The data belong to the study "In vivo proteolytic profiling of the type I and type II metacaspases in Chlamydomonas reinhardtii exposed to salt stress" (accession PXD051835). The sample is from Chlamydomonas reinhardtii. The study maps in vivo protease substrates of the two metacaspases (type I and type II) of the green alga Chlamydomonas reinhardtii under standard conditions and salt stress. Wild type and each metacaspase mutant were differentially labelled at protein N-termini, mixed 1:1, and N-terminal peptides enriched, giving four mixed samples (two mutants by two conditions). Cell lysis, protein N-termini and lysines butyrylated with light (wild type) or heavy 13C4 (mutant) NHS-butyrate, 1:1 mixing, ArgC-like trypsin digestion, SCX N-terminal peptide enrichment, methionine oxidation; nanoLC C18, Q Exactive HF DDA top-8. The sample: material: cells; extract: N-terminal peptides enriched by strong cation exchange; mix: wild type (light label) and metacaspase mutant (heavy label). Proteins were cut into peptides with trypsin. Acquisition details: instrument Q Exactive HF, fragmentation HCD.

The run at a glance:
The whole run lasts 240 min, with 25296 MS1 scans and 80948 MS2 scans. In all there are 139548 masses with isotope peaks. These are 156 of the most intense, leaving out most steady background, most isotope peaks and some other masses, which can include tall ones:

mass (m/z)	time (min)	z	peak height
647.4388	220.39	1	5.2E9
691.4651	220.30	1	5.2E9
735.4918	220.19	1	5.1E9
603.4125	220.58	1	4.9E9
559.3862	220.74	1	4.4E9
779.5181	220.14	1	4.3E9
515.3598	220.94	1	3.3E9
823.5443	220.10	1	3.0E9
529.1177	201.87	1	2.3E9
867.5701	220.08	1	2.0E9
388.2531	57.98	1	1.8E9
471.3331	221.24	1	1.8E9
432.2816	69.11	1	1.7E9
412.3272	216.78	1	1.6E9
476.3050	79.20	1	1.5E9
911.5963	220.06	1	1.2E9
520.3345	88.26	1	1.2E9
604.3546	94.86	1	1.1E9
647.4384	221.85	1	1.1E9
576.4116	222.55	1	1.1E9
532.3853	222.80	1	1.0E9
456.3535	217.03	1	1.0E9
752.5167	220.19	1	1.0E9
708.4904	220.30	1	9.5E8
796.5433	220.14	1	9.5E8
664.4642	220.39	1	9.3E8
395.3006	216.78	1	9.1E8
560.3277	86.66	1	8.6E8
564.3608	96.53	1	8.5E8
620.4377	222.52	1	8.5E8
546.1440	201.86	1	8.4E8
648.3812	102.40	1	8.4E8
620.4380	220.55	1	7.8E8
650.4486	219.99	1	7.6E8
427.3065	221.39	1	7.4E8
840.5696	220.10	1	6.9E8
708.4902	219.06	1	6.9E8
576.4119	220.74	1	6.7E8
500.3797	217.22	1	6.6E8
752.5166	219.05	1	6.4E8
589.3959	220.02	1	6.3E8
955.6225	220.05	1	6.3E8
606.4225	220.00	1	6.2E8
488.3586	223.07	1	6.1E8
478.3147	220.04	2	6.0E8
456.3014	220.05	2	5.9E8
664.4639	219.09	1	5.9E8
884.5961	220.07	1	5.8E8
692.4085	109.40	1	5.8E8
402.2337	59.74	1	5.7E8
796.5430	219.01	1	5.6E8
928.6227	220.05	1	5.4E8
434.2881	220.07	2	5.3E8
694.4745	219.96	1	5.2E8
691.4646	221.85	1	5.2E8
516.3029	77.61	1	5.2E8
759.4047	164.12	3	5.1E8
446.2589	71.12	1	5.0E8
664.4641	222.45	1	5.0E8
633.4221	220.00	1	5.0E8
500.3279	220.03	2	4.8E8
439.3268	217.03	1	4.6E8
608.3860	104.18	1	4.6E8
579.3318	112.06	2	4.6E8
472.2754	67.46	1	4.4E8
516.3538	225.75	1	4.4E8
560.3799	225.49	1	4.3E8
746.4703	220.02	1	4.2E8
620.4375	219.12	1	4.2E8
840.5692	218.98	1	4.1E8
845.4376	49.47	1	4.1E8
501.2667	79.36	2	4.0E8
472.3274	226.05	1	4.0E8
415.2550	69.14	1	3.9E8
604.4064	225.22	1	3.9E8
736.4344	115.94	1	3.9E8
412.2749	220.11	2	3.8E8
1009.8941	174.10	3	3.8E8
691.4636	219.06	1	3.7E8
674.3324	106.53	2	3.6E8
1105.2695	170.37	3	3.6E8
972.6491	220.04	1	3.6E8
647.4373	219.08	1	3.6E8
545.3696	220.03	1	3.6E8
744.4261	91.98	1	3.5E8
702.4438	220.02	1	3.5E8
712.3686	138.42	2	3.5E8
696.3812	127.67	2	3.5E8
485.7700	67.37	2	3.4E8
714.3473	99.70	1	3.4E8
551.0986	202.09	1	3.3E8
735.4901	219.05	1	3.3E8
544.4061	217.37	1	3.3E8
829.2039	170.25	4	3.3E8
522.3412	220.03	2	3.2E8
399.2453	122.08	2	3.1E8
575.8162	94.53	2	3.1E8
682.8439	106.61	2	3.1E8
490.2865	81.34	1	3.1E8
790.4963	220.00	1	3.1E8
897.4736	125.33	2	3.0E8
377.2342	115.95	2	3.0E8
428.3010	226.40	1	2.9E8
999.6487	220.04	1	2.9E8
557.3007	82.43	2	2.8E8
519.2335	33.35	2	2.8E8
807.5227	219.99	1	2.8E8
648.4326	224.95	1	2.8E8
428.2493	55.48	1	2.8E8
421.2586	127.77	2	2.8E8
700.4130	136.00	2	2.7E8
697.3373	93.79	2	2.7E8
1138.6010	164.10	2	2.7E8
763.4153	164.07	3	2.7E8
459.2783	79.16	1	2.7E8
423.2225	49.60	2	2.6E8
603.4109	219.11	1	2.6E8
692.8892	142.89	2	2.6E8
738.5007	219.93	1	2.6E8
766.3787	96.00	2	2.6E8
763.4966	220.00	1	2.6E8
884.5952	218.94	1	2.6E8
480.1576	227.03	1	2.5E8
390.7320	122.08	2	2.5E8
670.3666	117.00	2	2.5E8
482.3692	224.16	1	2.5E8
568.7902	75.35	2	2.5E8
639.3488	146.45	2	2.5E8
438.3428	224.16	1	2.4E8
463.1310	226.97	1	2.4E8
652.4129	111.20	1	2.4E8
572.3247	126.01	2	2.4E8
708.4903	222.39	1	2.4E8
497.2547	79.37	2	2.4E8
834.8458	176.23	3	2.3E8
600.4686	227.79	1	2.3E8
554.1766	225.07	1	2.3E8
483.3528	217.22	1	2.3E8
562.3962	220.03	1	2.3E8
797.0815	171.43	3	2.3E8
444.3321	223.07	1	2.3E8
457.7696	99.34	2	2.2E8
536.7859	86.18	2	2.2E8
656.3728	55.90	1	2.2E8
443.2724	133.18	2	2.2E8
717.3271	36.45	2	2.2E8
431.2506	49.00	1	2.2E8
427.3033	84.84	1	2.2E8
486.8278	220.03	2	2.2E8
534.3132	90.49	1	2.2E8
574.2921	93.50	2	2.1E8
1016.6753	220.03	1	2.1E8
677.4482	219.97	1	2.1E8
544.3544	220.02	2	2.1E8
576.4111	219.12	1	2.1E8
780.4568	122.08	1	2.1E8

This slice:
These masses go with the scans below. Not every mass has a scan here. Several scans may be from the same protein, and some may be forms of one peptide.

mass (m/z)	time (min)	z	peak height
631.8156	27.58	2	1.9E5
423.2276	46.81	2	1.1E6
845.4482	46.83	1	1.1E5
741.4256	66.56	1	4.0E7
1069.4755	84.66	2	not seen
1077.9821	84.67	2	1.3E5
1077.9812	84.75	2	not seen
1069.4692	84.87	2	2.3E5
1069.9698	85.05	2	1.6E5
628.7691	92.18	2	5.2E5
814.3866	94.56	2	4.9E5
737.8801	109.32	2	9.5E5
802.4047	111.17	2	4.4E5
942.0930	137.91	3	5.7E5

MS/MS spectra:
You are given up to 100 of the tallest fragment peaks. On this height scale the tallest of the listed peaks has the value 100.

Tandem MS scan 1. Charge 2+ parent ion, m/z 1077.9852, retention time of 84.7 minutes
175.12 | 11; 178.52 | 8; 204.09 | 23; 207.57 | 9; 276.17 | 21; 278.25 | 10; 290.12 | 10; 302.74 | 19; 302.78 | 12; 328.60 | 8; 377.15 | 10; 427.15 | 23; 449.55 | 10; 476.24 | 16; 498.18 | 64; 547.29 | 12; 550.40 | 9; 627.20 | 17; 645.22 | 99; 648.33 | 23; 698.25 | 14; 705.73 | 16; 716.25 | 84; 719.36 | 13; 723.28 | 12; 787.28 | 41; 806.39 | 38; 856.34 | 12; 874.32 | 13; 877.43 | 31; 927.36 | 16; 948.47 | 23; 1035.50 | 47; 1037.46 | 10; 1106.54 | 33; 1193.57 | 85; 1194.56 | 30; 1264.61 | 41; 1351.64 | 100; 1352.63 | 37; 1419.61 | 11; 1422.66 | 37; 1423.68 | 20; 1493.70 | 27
Fragment ions:
175.12 → y1 +R
276.17 → y2 +T
476.24 → y4 +AE
547.29 → y5 +A
648.33 → y6 +T
719.36 → y7 +A
806.39 → y8 +S
877.43 → y9 +A
948.47 → y10 +A
1035.50 → y11 +S
1106.54 → y12 +A
1193.57 → y13 +S
1264.61 → y14 +A
1351.64 → y15 +S
1422.66 → y16 +A
1493.70 → y17 +A
427.15 → b4-NH3
498.18 → b5-NH3
645.22 → b6-NH3
716.25 → b7-NH3
787.28 → b8-NH3
874.32 → b9-NH3
290.12 → internal AM[+15.9949]A
377.15 → internal M[+15.9949]AAS
Call: QEADAM[+15.9949]AASASASAASATAAETR
Confidence: near certain, 99%

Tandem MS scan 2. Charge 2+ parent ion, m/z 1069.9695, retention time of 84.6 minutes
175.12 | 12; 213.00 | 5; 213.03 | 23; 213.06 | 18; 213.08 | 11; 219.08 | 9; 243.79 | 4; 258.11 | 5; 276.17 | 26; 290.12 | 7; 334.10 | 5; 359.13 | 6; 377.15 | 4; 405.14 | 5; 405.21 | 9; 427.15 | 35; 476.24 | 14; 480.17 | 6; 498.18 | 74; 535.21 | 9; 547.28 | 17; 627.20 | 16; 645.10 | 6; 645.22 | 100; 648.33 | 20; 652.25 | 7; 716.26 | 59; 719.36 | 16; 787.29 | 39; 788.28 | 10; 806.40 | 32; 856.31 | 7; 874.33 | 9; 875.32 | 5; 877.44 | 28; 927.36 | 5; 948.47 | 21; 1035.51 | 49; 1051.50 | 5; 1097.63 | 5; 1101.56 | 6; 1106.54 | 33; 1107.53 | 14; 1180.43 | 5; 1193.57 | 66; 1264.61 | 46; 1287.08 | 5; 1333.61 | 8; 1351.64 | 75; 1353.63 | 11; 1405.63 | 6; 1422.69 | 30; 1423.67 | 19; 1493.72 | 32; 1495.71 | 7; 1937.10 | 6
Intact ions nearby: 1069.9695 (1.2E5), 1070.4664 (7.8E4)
Relative to scan 1, this peptide measures about 16.03 Da lighter. Recurring here: scan 1's y10, y11, y12, y13, y14, y15, y16 and y17.
Fragment ions:
175.12 → y1 +R
276.17 → y2 +T
405.21 → y3 +E
476.24 → y4 +A
547.28 → y5 +A
648.33 → y6 +T
719.36 → y7 +A
806.40 → y8 +S
877.44 → y9 +A
948.47 → y10 +A
1035.51 → y11 +S
1106.54 → y12 +A
1193.57 → y13 +S
1264.61 → y14 +A
1351.64 → y15 +S
1422.69 → y16 +A
1493.72 → y17 +A
258.11 → b2 +QE
427.15 → b4-NH3
498.18 → b5-NH3
Call: QEADAMAASASASAASATAAETR
Confidence: very likely, 90%

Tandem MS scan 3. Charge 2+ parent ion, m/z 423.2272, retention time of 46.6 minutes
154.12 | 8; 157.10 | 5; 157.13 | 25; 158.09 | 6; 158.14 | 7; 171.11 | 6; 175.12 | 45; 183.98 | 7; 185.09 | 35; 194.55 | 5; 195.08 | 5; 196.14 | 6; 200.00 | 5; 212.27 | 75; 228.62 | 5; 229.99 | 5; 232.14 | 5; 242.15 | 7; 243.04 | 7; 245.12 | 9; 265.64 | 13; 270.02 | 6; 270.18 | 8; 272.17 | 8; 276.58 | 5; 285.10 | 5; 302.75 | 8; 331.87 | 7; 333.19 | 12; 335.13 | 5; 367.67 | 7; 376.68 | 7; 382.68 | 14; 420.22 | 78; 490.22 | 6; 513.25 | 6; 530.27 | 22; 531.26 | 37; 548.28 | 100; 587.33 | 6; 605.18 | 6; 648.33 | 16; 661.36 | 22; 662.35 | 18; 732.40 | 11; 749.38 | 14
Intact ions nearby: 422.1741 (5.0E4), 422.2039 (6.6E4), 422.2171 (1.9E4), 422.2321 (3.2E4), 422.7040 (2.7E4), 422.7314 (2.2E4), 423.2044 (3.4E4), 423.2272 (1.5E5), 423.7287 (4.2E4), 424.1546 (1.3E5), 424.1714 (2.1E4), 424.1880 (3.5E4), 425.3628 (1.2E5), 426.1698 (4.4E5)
Fragment ions:
175.12 → y1 +R
333.19 → y3 +AS
420.22 → y4 +S
548.28 → y5 +Q
661.36 → y6 +L
732.40 → y7 +A
185.09 → b2 +[+42.0106]-AA
158.09 → y1-NH3
245.12 → y2-NH3
530.27 → y5-H2O
531.26 → y5-NH3
265.64 → y5-H2O²⁺
157.10 → a2
270.18 → a3
242.15 → internal LQ
Call: [+42.0106]-AALQSASR
Confidence: near certain, 99%

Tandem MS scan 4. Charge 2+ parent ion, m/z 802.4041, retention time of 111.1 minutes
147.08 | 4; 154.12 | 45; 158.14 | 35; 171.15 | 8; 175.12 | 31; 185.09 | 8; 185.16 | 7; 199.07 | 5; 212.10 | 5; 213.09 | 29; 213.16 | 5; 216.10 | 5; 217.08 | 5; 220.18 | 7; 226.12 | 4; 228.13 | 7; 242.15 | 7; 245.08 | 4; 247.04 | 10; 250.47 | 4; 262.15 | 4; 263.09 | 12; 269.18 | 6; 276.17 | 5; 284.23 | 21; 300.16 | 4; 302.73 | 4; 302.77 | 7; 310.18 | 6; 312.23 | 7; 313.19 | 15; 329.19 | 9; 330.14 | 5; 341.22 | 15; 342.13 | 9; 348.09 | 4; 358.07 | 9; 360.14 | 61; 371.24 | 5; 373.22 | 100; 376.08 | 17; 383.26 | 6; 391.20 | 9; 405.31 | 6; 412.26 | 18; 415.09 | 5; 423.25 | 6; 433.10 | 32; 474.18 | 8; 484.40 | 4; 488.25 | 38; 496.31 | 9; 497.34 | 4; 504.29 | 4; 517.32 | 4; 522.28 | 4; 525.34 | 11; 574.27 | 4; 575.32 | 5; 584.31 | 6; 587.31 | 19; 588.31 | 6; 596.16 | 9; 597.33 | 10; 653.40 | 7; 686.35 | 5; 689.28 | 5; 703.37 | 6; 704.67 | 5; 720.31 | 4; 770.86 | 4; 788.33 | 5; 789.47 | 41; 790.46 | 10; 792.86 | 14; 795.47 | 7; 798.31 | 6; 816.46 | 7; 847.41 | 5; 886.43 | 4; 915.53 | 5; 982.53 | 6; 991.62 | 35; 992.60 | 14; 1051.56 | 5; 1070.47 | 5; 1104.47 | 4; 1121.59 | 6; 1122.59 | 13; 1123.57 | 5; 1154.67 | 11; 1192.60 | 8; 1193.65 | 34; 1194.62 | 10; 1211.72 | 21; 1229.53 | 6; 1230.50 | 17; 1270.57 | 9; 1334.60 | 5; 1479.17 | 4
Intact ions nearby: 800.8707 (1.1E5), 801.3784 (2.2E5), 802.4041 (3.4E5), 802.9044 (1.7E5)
Fragment ions:
263.09 → y2 +DE
360.14 → y3 +P
474.18 → y4 +N
689.28 → y6 +QS
213.16 → b2 +VL
341.22 → b3 +Q
412.26 → b4 +A
525.34 → b5 +I
653.40 → b6 +Q
816.46 → b7 +Y
915.53 → b8 +V
245.08 → y2-H2O
342.13 → y3-H2O
185.16 → a2
497.34 → a5
Call: VLQAIQYVQSNPDE
Confidence: near certain, 99%

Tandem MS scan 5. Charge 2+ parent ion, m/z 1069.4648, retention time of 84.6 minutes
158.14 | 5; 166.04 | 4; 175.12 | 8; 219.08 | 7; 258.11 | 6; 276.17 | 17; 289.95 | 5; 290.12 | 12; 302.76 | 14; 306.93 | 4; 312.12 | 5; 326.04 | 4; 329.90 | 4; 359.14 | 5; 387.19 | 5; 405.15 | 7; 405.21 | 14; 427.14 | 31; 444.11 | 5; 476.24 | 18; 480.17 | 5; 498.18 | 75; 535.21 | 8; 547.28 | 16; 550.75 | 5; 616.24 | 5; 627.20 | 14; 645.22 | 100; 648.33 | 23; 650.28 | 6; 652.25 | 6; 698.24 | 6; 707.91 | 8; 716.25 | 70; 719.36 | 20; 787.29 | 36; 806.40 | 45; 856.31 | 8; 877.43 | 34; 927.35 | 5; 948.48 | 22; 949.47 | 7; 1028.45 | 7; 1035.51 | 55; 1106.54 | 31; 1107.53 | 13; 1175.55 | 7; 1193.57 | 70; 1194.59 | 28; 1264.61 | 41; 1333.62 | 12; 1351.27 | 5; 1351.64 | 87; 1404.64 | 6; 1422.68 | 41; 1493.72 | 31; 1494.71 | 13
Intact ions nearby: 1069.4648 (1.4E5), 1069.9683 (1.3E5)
Relative to scan 1, the neutral mass is about 17.04 Da lighter. The peaks in common include scan 1's y10, y11, y12, y13, y14, y15, y16 and y17.
Fragment ions:
175.12 → y1 +R
276.17 → y2 +T
405.21 → y3 +E
476.24 → y4 +A
547.28 → y5 +A
648.33 → y6 +T
719.36 → y7 +A
806.40 → y8 +S
877.43 → y9 +A
948.48 → y10 +A
1035.51 → y11 +S
1106.54 → y12 +A
1193.57 → y13 +S
1264.61 → y14 +A
1351.64 → y15 +S
1422.68 → y16 +A
1493.72 → y17 +A
312.12 → b3 +[-17.0265]-QEA
427.14 → b4 +D
498.18 → b5 +A
645.22 → b6 +M[+15.9949]
716.25 → b7 +A
787.29 → b8 +A
387.19 → y3-H2O
1333.62 → y15-H2O
480.17 → b5-H2O
627.20 → b6-H2O
698.24 → b7-H2O
856.31 → b9-H2O
927.35 → b10-H2O
219.08 → internal AM[+15.9949]
258.11 → internal ADA
290.12 → internal AM[+15.9949]A
Call: [-17.0265]-QEADAM[+15.9949]AASASASAASATAAETR
Confidence: near certain, 99%

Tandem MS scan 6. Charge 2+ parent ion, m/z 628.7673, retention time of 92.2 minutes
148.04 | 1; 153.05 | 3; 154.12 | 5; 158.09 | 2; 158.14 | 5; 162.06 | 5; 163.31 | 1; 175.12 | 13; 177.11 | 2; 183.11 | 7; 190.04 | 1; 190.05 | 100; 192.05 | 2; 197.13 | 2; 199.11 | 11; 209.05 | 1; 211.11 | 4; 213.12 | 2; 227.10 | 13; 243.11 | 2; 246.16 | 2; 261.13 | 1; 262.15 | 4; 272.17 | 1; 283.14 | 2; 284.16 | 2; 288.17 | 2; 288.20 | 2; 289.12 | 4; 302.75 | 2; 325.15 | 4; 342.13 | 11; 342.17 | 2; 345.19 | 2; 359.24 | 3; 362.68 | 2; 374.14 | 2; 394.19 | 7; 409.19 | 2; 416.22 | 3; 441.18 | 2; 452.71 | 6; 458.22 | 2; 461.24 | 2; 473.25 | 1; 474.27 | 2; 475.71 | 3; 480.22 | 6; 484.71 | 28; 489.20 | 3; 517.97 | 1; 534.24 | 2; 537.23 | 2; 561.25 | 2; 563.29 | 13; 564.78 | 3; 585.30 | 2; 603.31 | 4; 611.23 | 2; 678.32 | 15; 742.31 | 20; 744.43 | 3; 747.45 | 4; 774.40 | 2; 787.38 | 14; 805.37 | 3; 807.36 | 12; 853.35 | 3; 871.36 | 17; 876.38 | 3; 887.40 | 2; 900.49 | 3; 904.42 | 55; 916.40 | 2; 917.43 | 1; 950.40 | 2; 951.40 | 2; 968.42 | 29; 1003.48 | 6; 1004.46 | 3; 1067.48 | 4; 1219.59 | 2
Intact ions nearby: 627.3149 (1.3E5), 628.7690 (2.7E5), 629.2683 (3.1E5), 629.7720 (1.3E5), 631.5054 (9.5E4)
Fragment ions:
175.12 → y1 +R
262.15 → y2 +S
409.19 → y3 +M[+15.9949]
480.22 → y4 +A
742.31 → y6 +DF
871.36 → y7 +E
968.42 → y8 +P
484.71 → y8²⁺
1067.48 → y9 +V
534.24 → y9²⁺
190.05 → b1 +[+42.0106]-M[+15.9949]
289.12 → b2 +V
158.09 → y1-NH3
345.19 → y3-CH4SO
416.22 → y4-CH4SO
563.29 → y5-CH4SO
678.32 → y6-CH4SO
807.36 → y7-CH4SO
853.35 → y7-H2O
904.42 → y8-CH4SO
950.40 → y8-H2O
452.71 → y8-CH4SO²⁺
475.71 → y8-H2O²⁺
1003.48 → y9-CH4SO
162.06 → a1
261.13 → a2
197.13 → internal VP
199.11 → internal PE-CO
227.10 → internal PE
342.13 → internal PED
489.20 → internal PEDF
951.40 → y8-H2O iso1
Call: [+42.0106]-M[+15.9949]VPEDFAM[+15.9949]SR
Confidence: near certain, 99%

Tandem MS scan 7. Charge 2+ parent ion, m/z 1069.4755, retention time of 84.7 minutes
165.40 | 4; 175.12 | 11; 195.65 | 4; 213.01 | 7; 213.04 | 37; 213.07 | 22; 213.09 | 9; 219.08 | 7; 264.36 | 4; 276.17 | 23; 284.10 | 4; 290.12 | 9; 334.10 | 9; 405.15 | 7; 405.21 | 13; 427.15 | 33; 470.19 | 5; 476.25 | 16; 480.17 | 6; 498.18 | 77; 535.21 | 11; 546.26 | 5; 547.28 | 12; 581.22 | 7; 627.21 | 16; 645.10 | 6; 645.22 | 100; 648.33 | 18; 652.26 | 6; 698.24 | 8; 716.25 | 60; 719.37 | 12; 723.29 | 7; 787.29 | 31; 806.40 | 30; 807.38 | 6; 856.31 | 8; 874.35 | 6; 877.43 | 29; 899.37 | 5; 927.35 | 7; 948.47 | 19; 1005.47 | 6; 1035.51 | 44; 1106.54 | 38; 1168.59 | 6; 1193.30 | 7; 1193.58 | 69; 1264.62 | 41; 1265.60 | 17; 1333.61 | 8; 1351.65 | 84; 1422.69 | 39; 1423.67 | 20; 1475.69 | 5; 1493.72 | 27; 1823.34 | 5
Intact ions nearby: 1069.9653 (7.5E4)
Same precursor as scan 5 and at about the same time. Shared peaks include that scan's y10, y11, y12, y13, y14, y15, y16 and y17.
Fragment ions:
175.12 → y1 +R
276.17 → y2 +T
405.21 → y3 +E
476.25 → y4 +A
547.28 → y5 +A
648.33 → y6 +T
719.37 → y7 +A
806.40 → y8 +S
877.43 → y9 +A
948.47 → y10 +A
1035.51 → y11 +S
1106.54 → y12 +A
1193.58 → y13 +S
1264.62 → y14 +A
1351.65 → y15 +S
1422.69 → y16 +A
1493.72 → y17 +A
427.15 → b4
498.18 → b5 +A
645.22 → b6 +M[+15.9949]
716.25 → b7 +A
787.29 → b8 +A
1475.69 → y17-H2O
480.17 → b5-H2O
627.21 → b6-H2O
652.26 → b7-CH4SO
698.24 → b7-H2O
856.31 → b9-H2O
927.35 → b10-H2O
213.09 → a2
219.08 → internal AM[+15.9949]
290.12 → internal AM[+15.9949]A
334.10 → internal DAM[+15.9949]
Call: [-17.0265]-QEADAM[+15.9949]AASASASAASATAAETR
Confidence: near certain, 99%

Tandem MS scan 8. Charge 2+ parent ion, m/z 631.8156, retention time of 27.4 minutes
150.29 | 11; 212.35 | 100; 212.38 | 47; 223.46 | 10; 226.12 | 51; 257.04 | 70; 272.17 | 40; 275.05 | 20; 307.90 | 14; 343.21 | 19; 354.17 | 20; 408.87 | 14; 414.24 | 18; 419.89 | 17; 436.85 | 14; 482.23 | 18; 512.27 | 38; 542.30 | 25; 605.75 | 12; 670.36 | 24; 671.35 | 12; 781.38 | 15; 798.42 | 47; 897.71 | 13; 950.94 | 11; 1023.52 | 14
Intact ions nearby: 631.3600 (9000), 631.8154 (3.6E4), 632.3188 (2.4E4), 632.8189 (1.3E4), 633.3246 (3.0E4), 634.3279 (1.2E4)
Fragment ions:
272.17 → y2 +PR
343.21 → y3 +A
414.24 → y4 +A
542.30 → y5 +Q
670.36 → y6 +Q
798.42 → y7 +Q
1023.52 → y9 +PQ
512.27 → y9²⁺
781.38 → y7-NH3
354.17 → internal QPQ
482.23 → internal QPQQ
Call: [-17.0265]-QQPQQQQAAPR
Confidence: near certain, 99%

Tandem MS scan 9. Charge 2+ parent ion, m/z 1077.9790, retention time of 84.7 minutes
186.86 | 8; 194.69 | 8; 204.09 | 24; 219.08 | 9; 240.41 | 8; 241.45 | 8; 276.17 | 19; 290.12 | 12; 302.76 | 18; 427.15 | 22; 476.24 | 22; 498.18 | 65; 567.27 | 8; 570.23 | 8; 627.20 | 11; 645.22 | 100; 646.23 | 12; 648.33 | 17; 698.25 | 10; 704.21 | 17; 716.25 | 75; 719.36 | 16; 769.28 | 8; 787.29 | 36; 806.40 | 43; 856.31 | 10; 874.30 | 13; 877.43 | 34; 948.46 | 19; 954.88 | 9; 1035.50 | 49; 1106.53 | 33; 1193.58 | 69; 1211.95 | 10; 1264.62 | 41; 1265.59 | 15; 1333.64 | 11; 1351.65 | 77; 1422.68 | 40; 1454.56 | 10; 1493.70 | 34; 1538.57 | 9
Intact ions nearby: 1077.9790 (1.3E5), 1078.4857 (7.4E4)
Same precursor as scan 1 and at about the same time. The peaks in common include scan 1's y10, y11, y12, y13, y14, y15, y16 and y17.
Fragment ions:
276.17 → y2 +TR
476.24 → y4 +AE
648.33 → y6 +TA
719.36 → y7 +A
806.40 → y8 +S
877.43 → y9 +A
948.46 → y10 +A
1035.50 → y11 +S
1106.53 → y12 +A
1193.58 → y13 +S
1264.62 → y14 +A
1351.65 → y15 +S
1422.68 → y16 +A
1493.70 → y17 +A
1333.64 → y15-H2O
427.15 → b4-NH3
498.18 → b5-NH3
645.22 → b6-NH3
716.25 → b7-NH3
787.29 → b8-NH3
219.08 → internal AM[+15.9949]
290.12 → internal AM[+15.9949]A
Call: QEADAM[+15.9949]AASASASAASATAAETR
Confidence: near certain, 99%

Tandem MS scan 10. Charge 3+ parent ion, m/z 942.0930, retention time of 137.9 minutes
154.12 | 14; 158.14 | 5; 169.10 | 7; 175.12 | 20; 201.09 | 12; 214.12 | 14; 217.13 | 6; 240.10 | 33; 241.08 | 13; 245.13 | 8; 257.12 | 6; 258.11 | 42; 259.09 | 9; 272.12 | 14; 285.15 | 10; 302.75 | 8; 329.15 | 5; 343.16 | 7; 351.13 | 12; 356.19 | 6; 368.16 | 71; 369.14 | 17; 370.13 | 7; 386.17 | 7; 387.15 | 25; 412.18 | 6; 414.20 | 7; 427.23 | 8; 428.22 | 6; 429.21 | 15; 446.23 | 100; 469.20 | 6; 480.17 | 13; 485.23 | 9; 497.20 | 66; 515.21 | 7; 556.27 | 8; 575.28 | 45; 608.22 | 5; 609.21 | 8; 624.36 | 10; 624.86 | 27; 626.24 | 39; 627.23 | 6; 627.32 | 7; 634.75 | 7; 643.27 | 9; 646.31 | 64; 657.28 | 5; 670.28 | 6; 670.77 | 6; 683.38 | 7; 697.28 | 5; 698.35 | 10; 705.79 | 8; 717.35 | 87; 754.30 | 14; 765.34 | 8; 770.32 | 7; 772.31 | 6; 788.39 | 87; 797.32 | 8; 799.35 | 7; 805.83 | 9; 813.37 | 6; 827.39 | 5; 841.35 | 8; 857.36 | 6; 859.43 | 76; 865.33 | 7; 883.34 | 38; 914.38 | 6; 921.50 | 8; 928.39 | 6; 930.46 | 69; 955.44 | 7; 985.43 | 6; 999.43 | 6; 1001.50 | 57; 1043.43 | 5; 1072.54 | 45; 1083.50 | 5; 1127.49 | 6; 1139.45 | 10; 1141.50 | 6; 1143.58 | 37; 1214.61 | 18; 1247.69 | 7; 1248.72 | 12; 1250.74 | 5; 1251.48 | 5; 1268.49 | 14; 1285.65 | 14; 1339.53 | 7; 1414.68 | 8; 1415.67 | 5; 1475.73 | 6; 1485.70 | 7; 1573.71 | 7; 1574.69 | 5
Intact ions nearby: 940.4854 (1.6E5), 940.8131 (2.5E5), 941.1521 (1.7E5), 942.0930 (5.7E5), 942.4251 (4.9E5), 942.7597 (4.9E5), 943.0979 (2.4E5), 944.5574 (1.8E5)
Fragment ions:
175.12 → y1 +R
446.23 → y4 +PSS
575.28 → y5 +E
646.31 → y6 +A
717.35 → y7 +A
788.39 → y8 +A
859.43 → y9 +A
930.46 → y10 +A
1001.50 → y11 +A
1072.54 → y12 +A
1143.58 → y13 +A
1214.61 → y14 +A
1285.65 → y15 +A
1414.68 → y16 +E
240.10 → b2 +[-17.0265]-QQ
368.16 → b3 +Q
497.20 → b4 +E
626.24 → b5 +E
754.30 → b6 +Q
883.34 → b7 +E
1139.45 → b9 +QQ
1268.49 → b10 +E
1339.53 → b11 +A
428.22 → y4-H2O
429.21 → y4-NH3
351.13 → b3-NH3
480.17 → b4-NH3
608.22 → b5-H2O
609.21 → b5-NH3
865.33 → b7-H2O
1251.48 → b10-NH3
469.20 → a4
201.09 → internal EA
214.12 → internal AAA
241.08 → internal EE-H2O
257.12 → internal QQ
258.11 → internal QE
259.09 → internal EE
272.12 → internal EAA
285.15 → internal AAAA
329.15 → internal QEA
343.16 → internal AAEA
369.14 → internal QEE-H2O
386.17 → internal QQE
387.15 → internal QEE
515.21 → internal QQEE
Call: [-17.0265]-QQQEEQEQQEAAEAAAAAAAAAAEPSSR
Confidence: near certain, 99%

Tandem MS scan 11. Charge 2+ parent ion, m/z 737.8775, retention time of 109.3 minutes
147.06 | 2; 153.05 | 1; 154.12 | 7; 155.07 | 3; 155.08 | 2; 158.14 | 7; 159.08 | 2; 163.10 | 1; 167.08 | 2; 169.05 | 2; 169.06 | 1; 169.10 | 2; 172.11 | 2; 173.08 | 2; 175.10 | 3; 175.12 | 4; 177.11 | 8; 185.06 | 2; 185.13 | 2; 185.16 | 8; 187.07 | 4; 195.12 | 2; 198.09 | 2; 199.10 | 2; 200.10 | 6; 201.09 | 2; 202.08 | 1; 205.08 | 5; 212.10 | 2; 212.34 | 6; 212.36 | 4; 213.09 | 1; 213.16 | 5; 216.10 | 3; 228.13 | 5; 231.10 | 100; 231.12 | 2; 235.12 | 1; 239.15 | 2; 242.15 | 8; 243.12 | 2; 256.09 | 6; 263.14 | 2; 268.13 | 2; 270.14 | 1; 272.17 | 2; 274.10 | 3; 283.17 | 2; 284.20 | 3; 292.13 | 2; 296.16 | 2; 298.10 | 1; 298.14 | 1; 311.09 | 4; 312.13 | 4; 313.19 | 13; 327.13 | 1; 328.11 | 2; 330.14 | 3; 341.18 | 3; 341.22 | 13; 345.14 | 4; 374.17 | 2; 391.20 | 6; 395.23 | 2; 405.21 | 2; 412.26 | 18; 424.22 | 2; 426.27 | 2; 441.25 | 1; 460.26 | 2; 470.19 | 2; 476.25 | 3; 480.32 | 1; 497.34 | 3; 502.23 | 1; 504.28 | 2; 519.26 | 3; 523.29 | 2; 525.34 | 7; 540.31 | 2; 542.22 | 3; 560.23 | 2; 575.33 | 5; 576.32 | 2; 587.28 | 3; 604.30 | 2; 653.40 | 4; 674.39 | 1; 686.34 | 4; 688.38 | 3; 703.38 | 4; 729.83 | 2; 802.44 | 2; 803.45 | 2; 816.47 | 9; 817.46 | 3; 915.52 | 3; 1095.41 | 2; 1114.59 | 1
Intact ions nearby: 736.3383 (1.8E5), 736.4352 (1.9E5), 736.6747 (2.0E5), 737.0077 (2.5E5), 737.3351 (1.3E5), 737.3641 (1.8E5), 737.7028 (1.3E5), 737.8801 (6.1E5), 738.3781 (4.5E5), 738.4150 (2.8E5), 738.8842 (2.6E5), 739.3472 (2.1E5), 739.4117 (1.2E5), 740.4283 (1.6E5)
Compared with scan 4, this peptide measures about 129.05 Da lighter. Recurring here: scan 4's b2, b3, b4, b5, b6, b7 and b8. Shifted by that mass: that scan's y6 to 560.23 (y5 here).
Fragment ions:
231.10 → y2 +PD
345.14 → y3 +N
560.23 → y5 +QS
213.16 → b2 +VL
341.22 → b3 +Q
412.26 → b4 +A
525.34 → b5 +I
653.40 → b6 +Q
816.47 → b7 +Y
915.52 → b8 +V
213.09 → y2-H2O
327.13 → y3-H2O
328.11 → y3-NH3
542.22 → y5-H2O
395.23 → b4-NH3
185.16 → a2
497.34 → a5
172.11 → internal QA-CO
185.13 → internal AI
198.09 → internal QS-H2O
200.10 → internal QA
202.08 → internal SN
212.10 → internal NP
216.10 → internal QS
228.13 → internal VQ
242.15 → internal LQ
263.14 → internal YV
292.13 → internal QY
312.13 → internal QSN-H2O
313.19 → internal LQA
330.14 → internal QSN
391.20 → internal QYV
405.21 → internal IQY
426.27 → internal LQAI
441.25 → internal QAIQ
476.25 → internal AIQY
504.28 → internal IQYV
519.26 → internal QYVQ
Call: VLQAIQYVQSNPD
Confidence: near certain, 99%

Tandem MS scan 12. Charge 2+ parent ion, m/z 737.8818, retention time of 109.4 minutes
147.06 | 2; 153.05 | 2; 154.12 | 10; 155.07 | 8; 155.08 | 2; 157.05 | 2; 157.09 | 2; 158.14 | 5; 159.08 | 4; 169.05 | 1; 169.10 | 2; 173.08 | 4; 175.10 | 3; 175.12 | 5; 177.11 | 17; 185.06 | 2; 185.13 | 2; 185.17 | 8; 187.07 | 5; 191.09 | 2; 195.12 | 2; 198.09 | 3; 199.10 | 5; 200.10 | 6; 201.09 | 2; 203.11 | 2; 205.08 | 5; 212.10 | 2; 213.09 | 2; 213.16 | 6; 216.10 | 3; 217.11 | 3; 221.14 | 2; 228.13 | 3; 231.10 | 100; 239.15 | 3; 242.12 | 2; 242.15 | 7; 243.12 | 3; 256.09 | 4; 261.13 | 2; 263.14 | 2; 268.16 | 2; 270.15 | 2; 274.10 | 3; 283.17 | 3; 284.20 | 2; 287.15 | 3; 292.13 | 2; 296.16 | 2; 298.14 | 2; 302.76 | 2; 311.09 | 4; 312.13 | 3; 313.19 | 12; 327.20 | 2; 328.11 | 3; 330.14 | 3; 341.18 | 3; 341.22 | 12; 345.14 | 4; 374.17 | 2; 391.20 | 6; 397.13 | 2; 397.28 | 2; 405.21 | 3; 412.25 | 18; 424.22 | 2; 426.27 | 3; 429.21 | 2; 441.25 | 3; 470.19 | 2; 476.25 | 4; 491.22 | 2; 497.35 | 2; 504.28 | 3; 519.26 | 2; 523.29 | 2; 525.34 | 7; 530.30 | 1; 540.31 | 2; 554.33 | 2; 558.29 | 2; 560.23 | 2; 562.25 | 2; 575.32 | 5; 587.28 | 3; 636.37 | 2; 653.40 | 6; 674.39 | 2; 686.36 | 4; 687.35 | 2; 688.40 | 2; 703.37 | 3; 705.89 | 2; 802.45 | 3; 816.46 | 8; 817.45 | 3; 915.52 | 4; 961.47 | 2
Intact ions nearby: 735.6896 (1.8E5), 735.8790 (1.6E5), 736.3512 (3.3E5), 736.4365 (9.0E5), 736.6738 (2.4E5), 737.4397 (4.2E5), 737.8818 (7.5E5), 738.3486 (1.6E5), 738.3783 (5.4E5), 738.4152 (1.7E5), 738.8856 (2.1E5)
The same precursor as scan 11 and at about the same time. Recurring here: that scan's b3, b4, b5, b6, b7, y2, y3 and y5.
Fragment ions:
231.10 → y2 +PD
345.14 → y3 +N
560.23 → y5 +QS
213.16 → b2 +VL
341.22 → b3 +Q
412.25 → b4 +A
525.34 → b5 +I
653.40 → b6 +Q
816.46 → b7 +Y
213.09 → y2-H2O
328.11 → y3-NH3
636.37 → b6-NH3
185.17 → a2
497.35 → a5
185.13 → internal AI
198.09 → internal QS-H2O
200.10 → internal QA
212.10 → internal NP
216.10 → internal QS
228.13 → internal VQ
242.15 → internal LQ
263.14 → internal YV
292.13 → internal QY
312.13 → internal QSN-H2O
313.19 → internal LQA
330.14 → internal QSN
391.20 → internal QYV
405.21 → internal IQY
426.27 → internal LQAI
429.21 → internal VQSN
441.25 → internal QAIQ
476.25 → internal AIQY
504.28 → internal IQYV
519.26 → internal QYVQ
Call: VLQAIQYVQSNPD
Confidence: near certain, 99%

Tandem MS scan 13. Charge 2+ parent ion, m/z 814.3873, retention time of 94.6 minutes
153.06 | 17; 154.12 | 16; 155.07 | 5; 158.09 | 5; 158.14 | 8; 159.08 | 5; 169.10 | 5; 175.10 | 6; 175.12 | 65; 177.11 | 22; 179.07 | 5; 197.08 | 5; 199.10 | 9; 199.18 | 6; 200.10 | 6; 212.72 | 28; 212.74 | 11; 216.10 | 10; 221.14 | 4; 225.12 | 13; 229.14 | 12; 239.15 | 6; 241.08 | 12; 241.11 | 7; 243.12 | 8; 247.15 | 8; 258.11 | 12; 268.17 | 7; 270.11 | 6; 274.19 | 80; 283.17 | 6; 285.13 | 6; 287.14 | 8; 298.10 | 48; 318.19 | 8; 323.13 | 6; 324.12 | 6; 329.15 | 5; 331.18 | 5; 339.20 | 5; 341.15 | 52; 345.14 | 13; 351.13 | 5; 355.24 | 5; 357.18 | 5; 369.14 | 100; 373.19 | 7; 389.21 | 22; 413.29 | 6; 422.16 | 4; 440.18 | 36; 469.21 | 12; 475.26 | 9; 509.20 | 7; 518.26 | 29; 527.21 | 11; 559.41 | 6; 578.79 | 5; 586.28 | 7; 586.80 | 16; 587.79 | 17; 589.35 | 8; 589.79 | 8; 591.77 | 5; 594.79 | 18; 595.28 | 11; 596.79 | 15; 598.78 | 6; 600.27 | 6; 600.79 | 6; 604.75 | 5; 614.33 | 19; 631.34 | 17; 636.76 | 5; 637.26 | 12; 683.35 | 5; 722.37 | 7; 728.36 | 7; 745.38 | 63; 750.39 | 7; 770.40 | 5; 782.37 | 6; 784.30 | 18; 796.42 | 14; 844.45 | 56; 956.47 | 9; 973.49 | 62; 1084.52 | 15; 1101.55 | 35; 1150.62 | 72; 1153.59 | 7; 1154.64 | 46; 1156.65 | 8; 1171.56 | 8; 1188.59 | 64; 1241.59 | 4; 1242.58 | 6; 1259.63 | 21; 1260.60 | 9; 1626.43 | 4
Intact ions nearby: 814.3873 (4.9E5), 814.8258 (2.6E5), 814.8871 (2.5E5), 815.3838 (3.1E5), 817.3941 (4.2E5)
Fragment ions:
175.12 → y1 +R
274.19 → y2 +V
389.21 → y3 +D
518.26 → y4 +E
631.34 → y5 +I
745.38 → y6 +N
844.45 → y7 +V
973.49 → y8 +E
1101.55 → y9 +Q
1188.59 → y10 +S
594.79 → y10²⁺
1259.63 → y11 +A
241.08 → b2 +[-17.0265]-QE
298.10 → b3 +G
369.14 → b4 +A
440.18 → b5 +A
527.21 → b6 +S
784.30 → b8 +QE
158.09 → y1-NH3
728.36 → y6-NH3
956.47 → y8-NH3
1084.52 → y9-NH3
1171.56 → y10-NH3
586.28 → y10-NH3²⁺
1242.58 → y11-NH3
351.13 → b4-H2O
422.16 → b5-H2O
509.20 → b6-H2O
637.26 → b7-H2O
270.11 → a3
341.15 → a4
159.08 → internal AS
200.10 → internal GAA
216.10 → internal SQ
258.11 → internal QE
345.14 → internal SQE
357.18 → internal QEV
Call: [-17.0265]-QEGAASQEVNIEDVR
Confidence: near certain, 99%

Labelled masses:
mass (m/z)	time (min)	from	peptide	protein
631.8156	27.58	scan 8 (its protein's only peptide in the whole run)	[-17.0265]-QQPQQQQAAPR	Uncharacterized protein (A0A2K3DGB4) (rests on one peptide)
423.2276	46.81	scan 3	[+42.0106]-AALQSASR	thioredoxin peroxidase
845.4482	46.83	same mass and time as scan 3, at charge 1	[+42.0106]-AALQSASR	thioredoxin peroxidase
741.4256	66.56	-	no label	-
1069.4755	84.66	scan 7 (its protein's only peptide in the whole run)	[-17.0265]-QEADAM[+15.9949]AASASASAASATAAETR	Uncharacterized protein (A0A2K3DKA0) (rests on one peptide)
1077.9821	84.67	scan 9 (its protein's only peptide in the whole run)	QEADAM[+15.9949]AASASASAASATAAETR	Uncharacterized protein (A0A2K3DKA0) (rests on one peptide)
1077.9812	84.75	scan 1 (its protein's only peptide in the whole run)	QEADAM[+15.9949]AASASASAASATAAETR	Uncharacterized protein (A0A2K3DKA0) (rests on one peptide)
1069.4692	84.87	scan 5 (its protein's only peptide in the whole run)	[-17.0265]-QEADAM[+15.9949]AASASASAASATAAETR	Uncharacterized protein (A0A2K3DKA0) (rests on one peptide)
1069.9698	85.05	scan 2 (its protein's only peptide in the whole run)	QEADAMAASASASAASATAAETR	Uncharacterized protein (A0A2K3DKA0) (rests on one peptide)
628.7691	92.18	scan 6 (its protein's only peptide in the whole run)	[+42.0106]-M[+15.9949]VPEDFAM[+15.9949]SR	Uncharacterized protein (A0A2K3DE74) (rests on one peptide)
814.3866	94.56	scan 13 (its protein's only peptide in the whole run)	[-17.0265]-QEGAASQEVNIEDVR	AAA+ ATPase domain-containing protein (A0A2K3E2P7) (rests on one peptide)
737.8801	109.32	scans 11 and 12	VLQAIQYVQSNPD	thioredoxin peroxidase
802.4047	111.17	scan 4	VLQAIQYVQSNPDE	thioredoxin peroxidase
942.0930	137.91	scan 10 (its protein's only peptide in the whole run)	[-17.0265]-QQQEEQEQQEAAEAAAAAAAAAAEPSSR	pf13 (rests on one peptide)

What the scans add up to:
- Scans 3, 4, 11 and 12: 3 peptides of Peroxiredoxin (thioredoxin peroxidase, Q9FE86). These scans cover residues 2-9 and 195-208 of its 235 residues.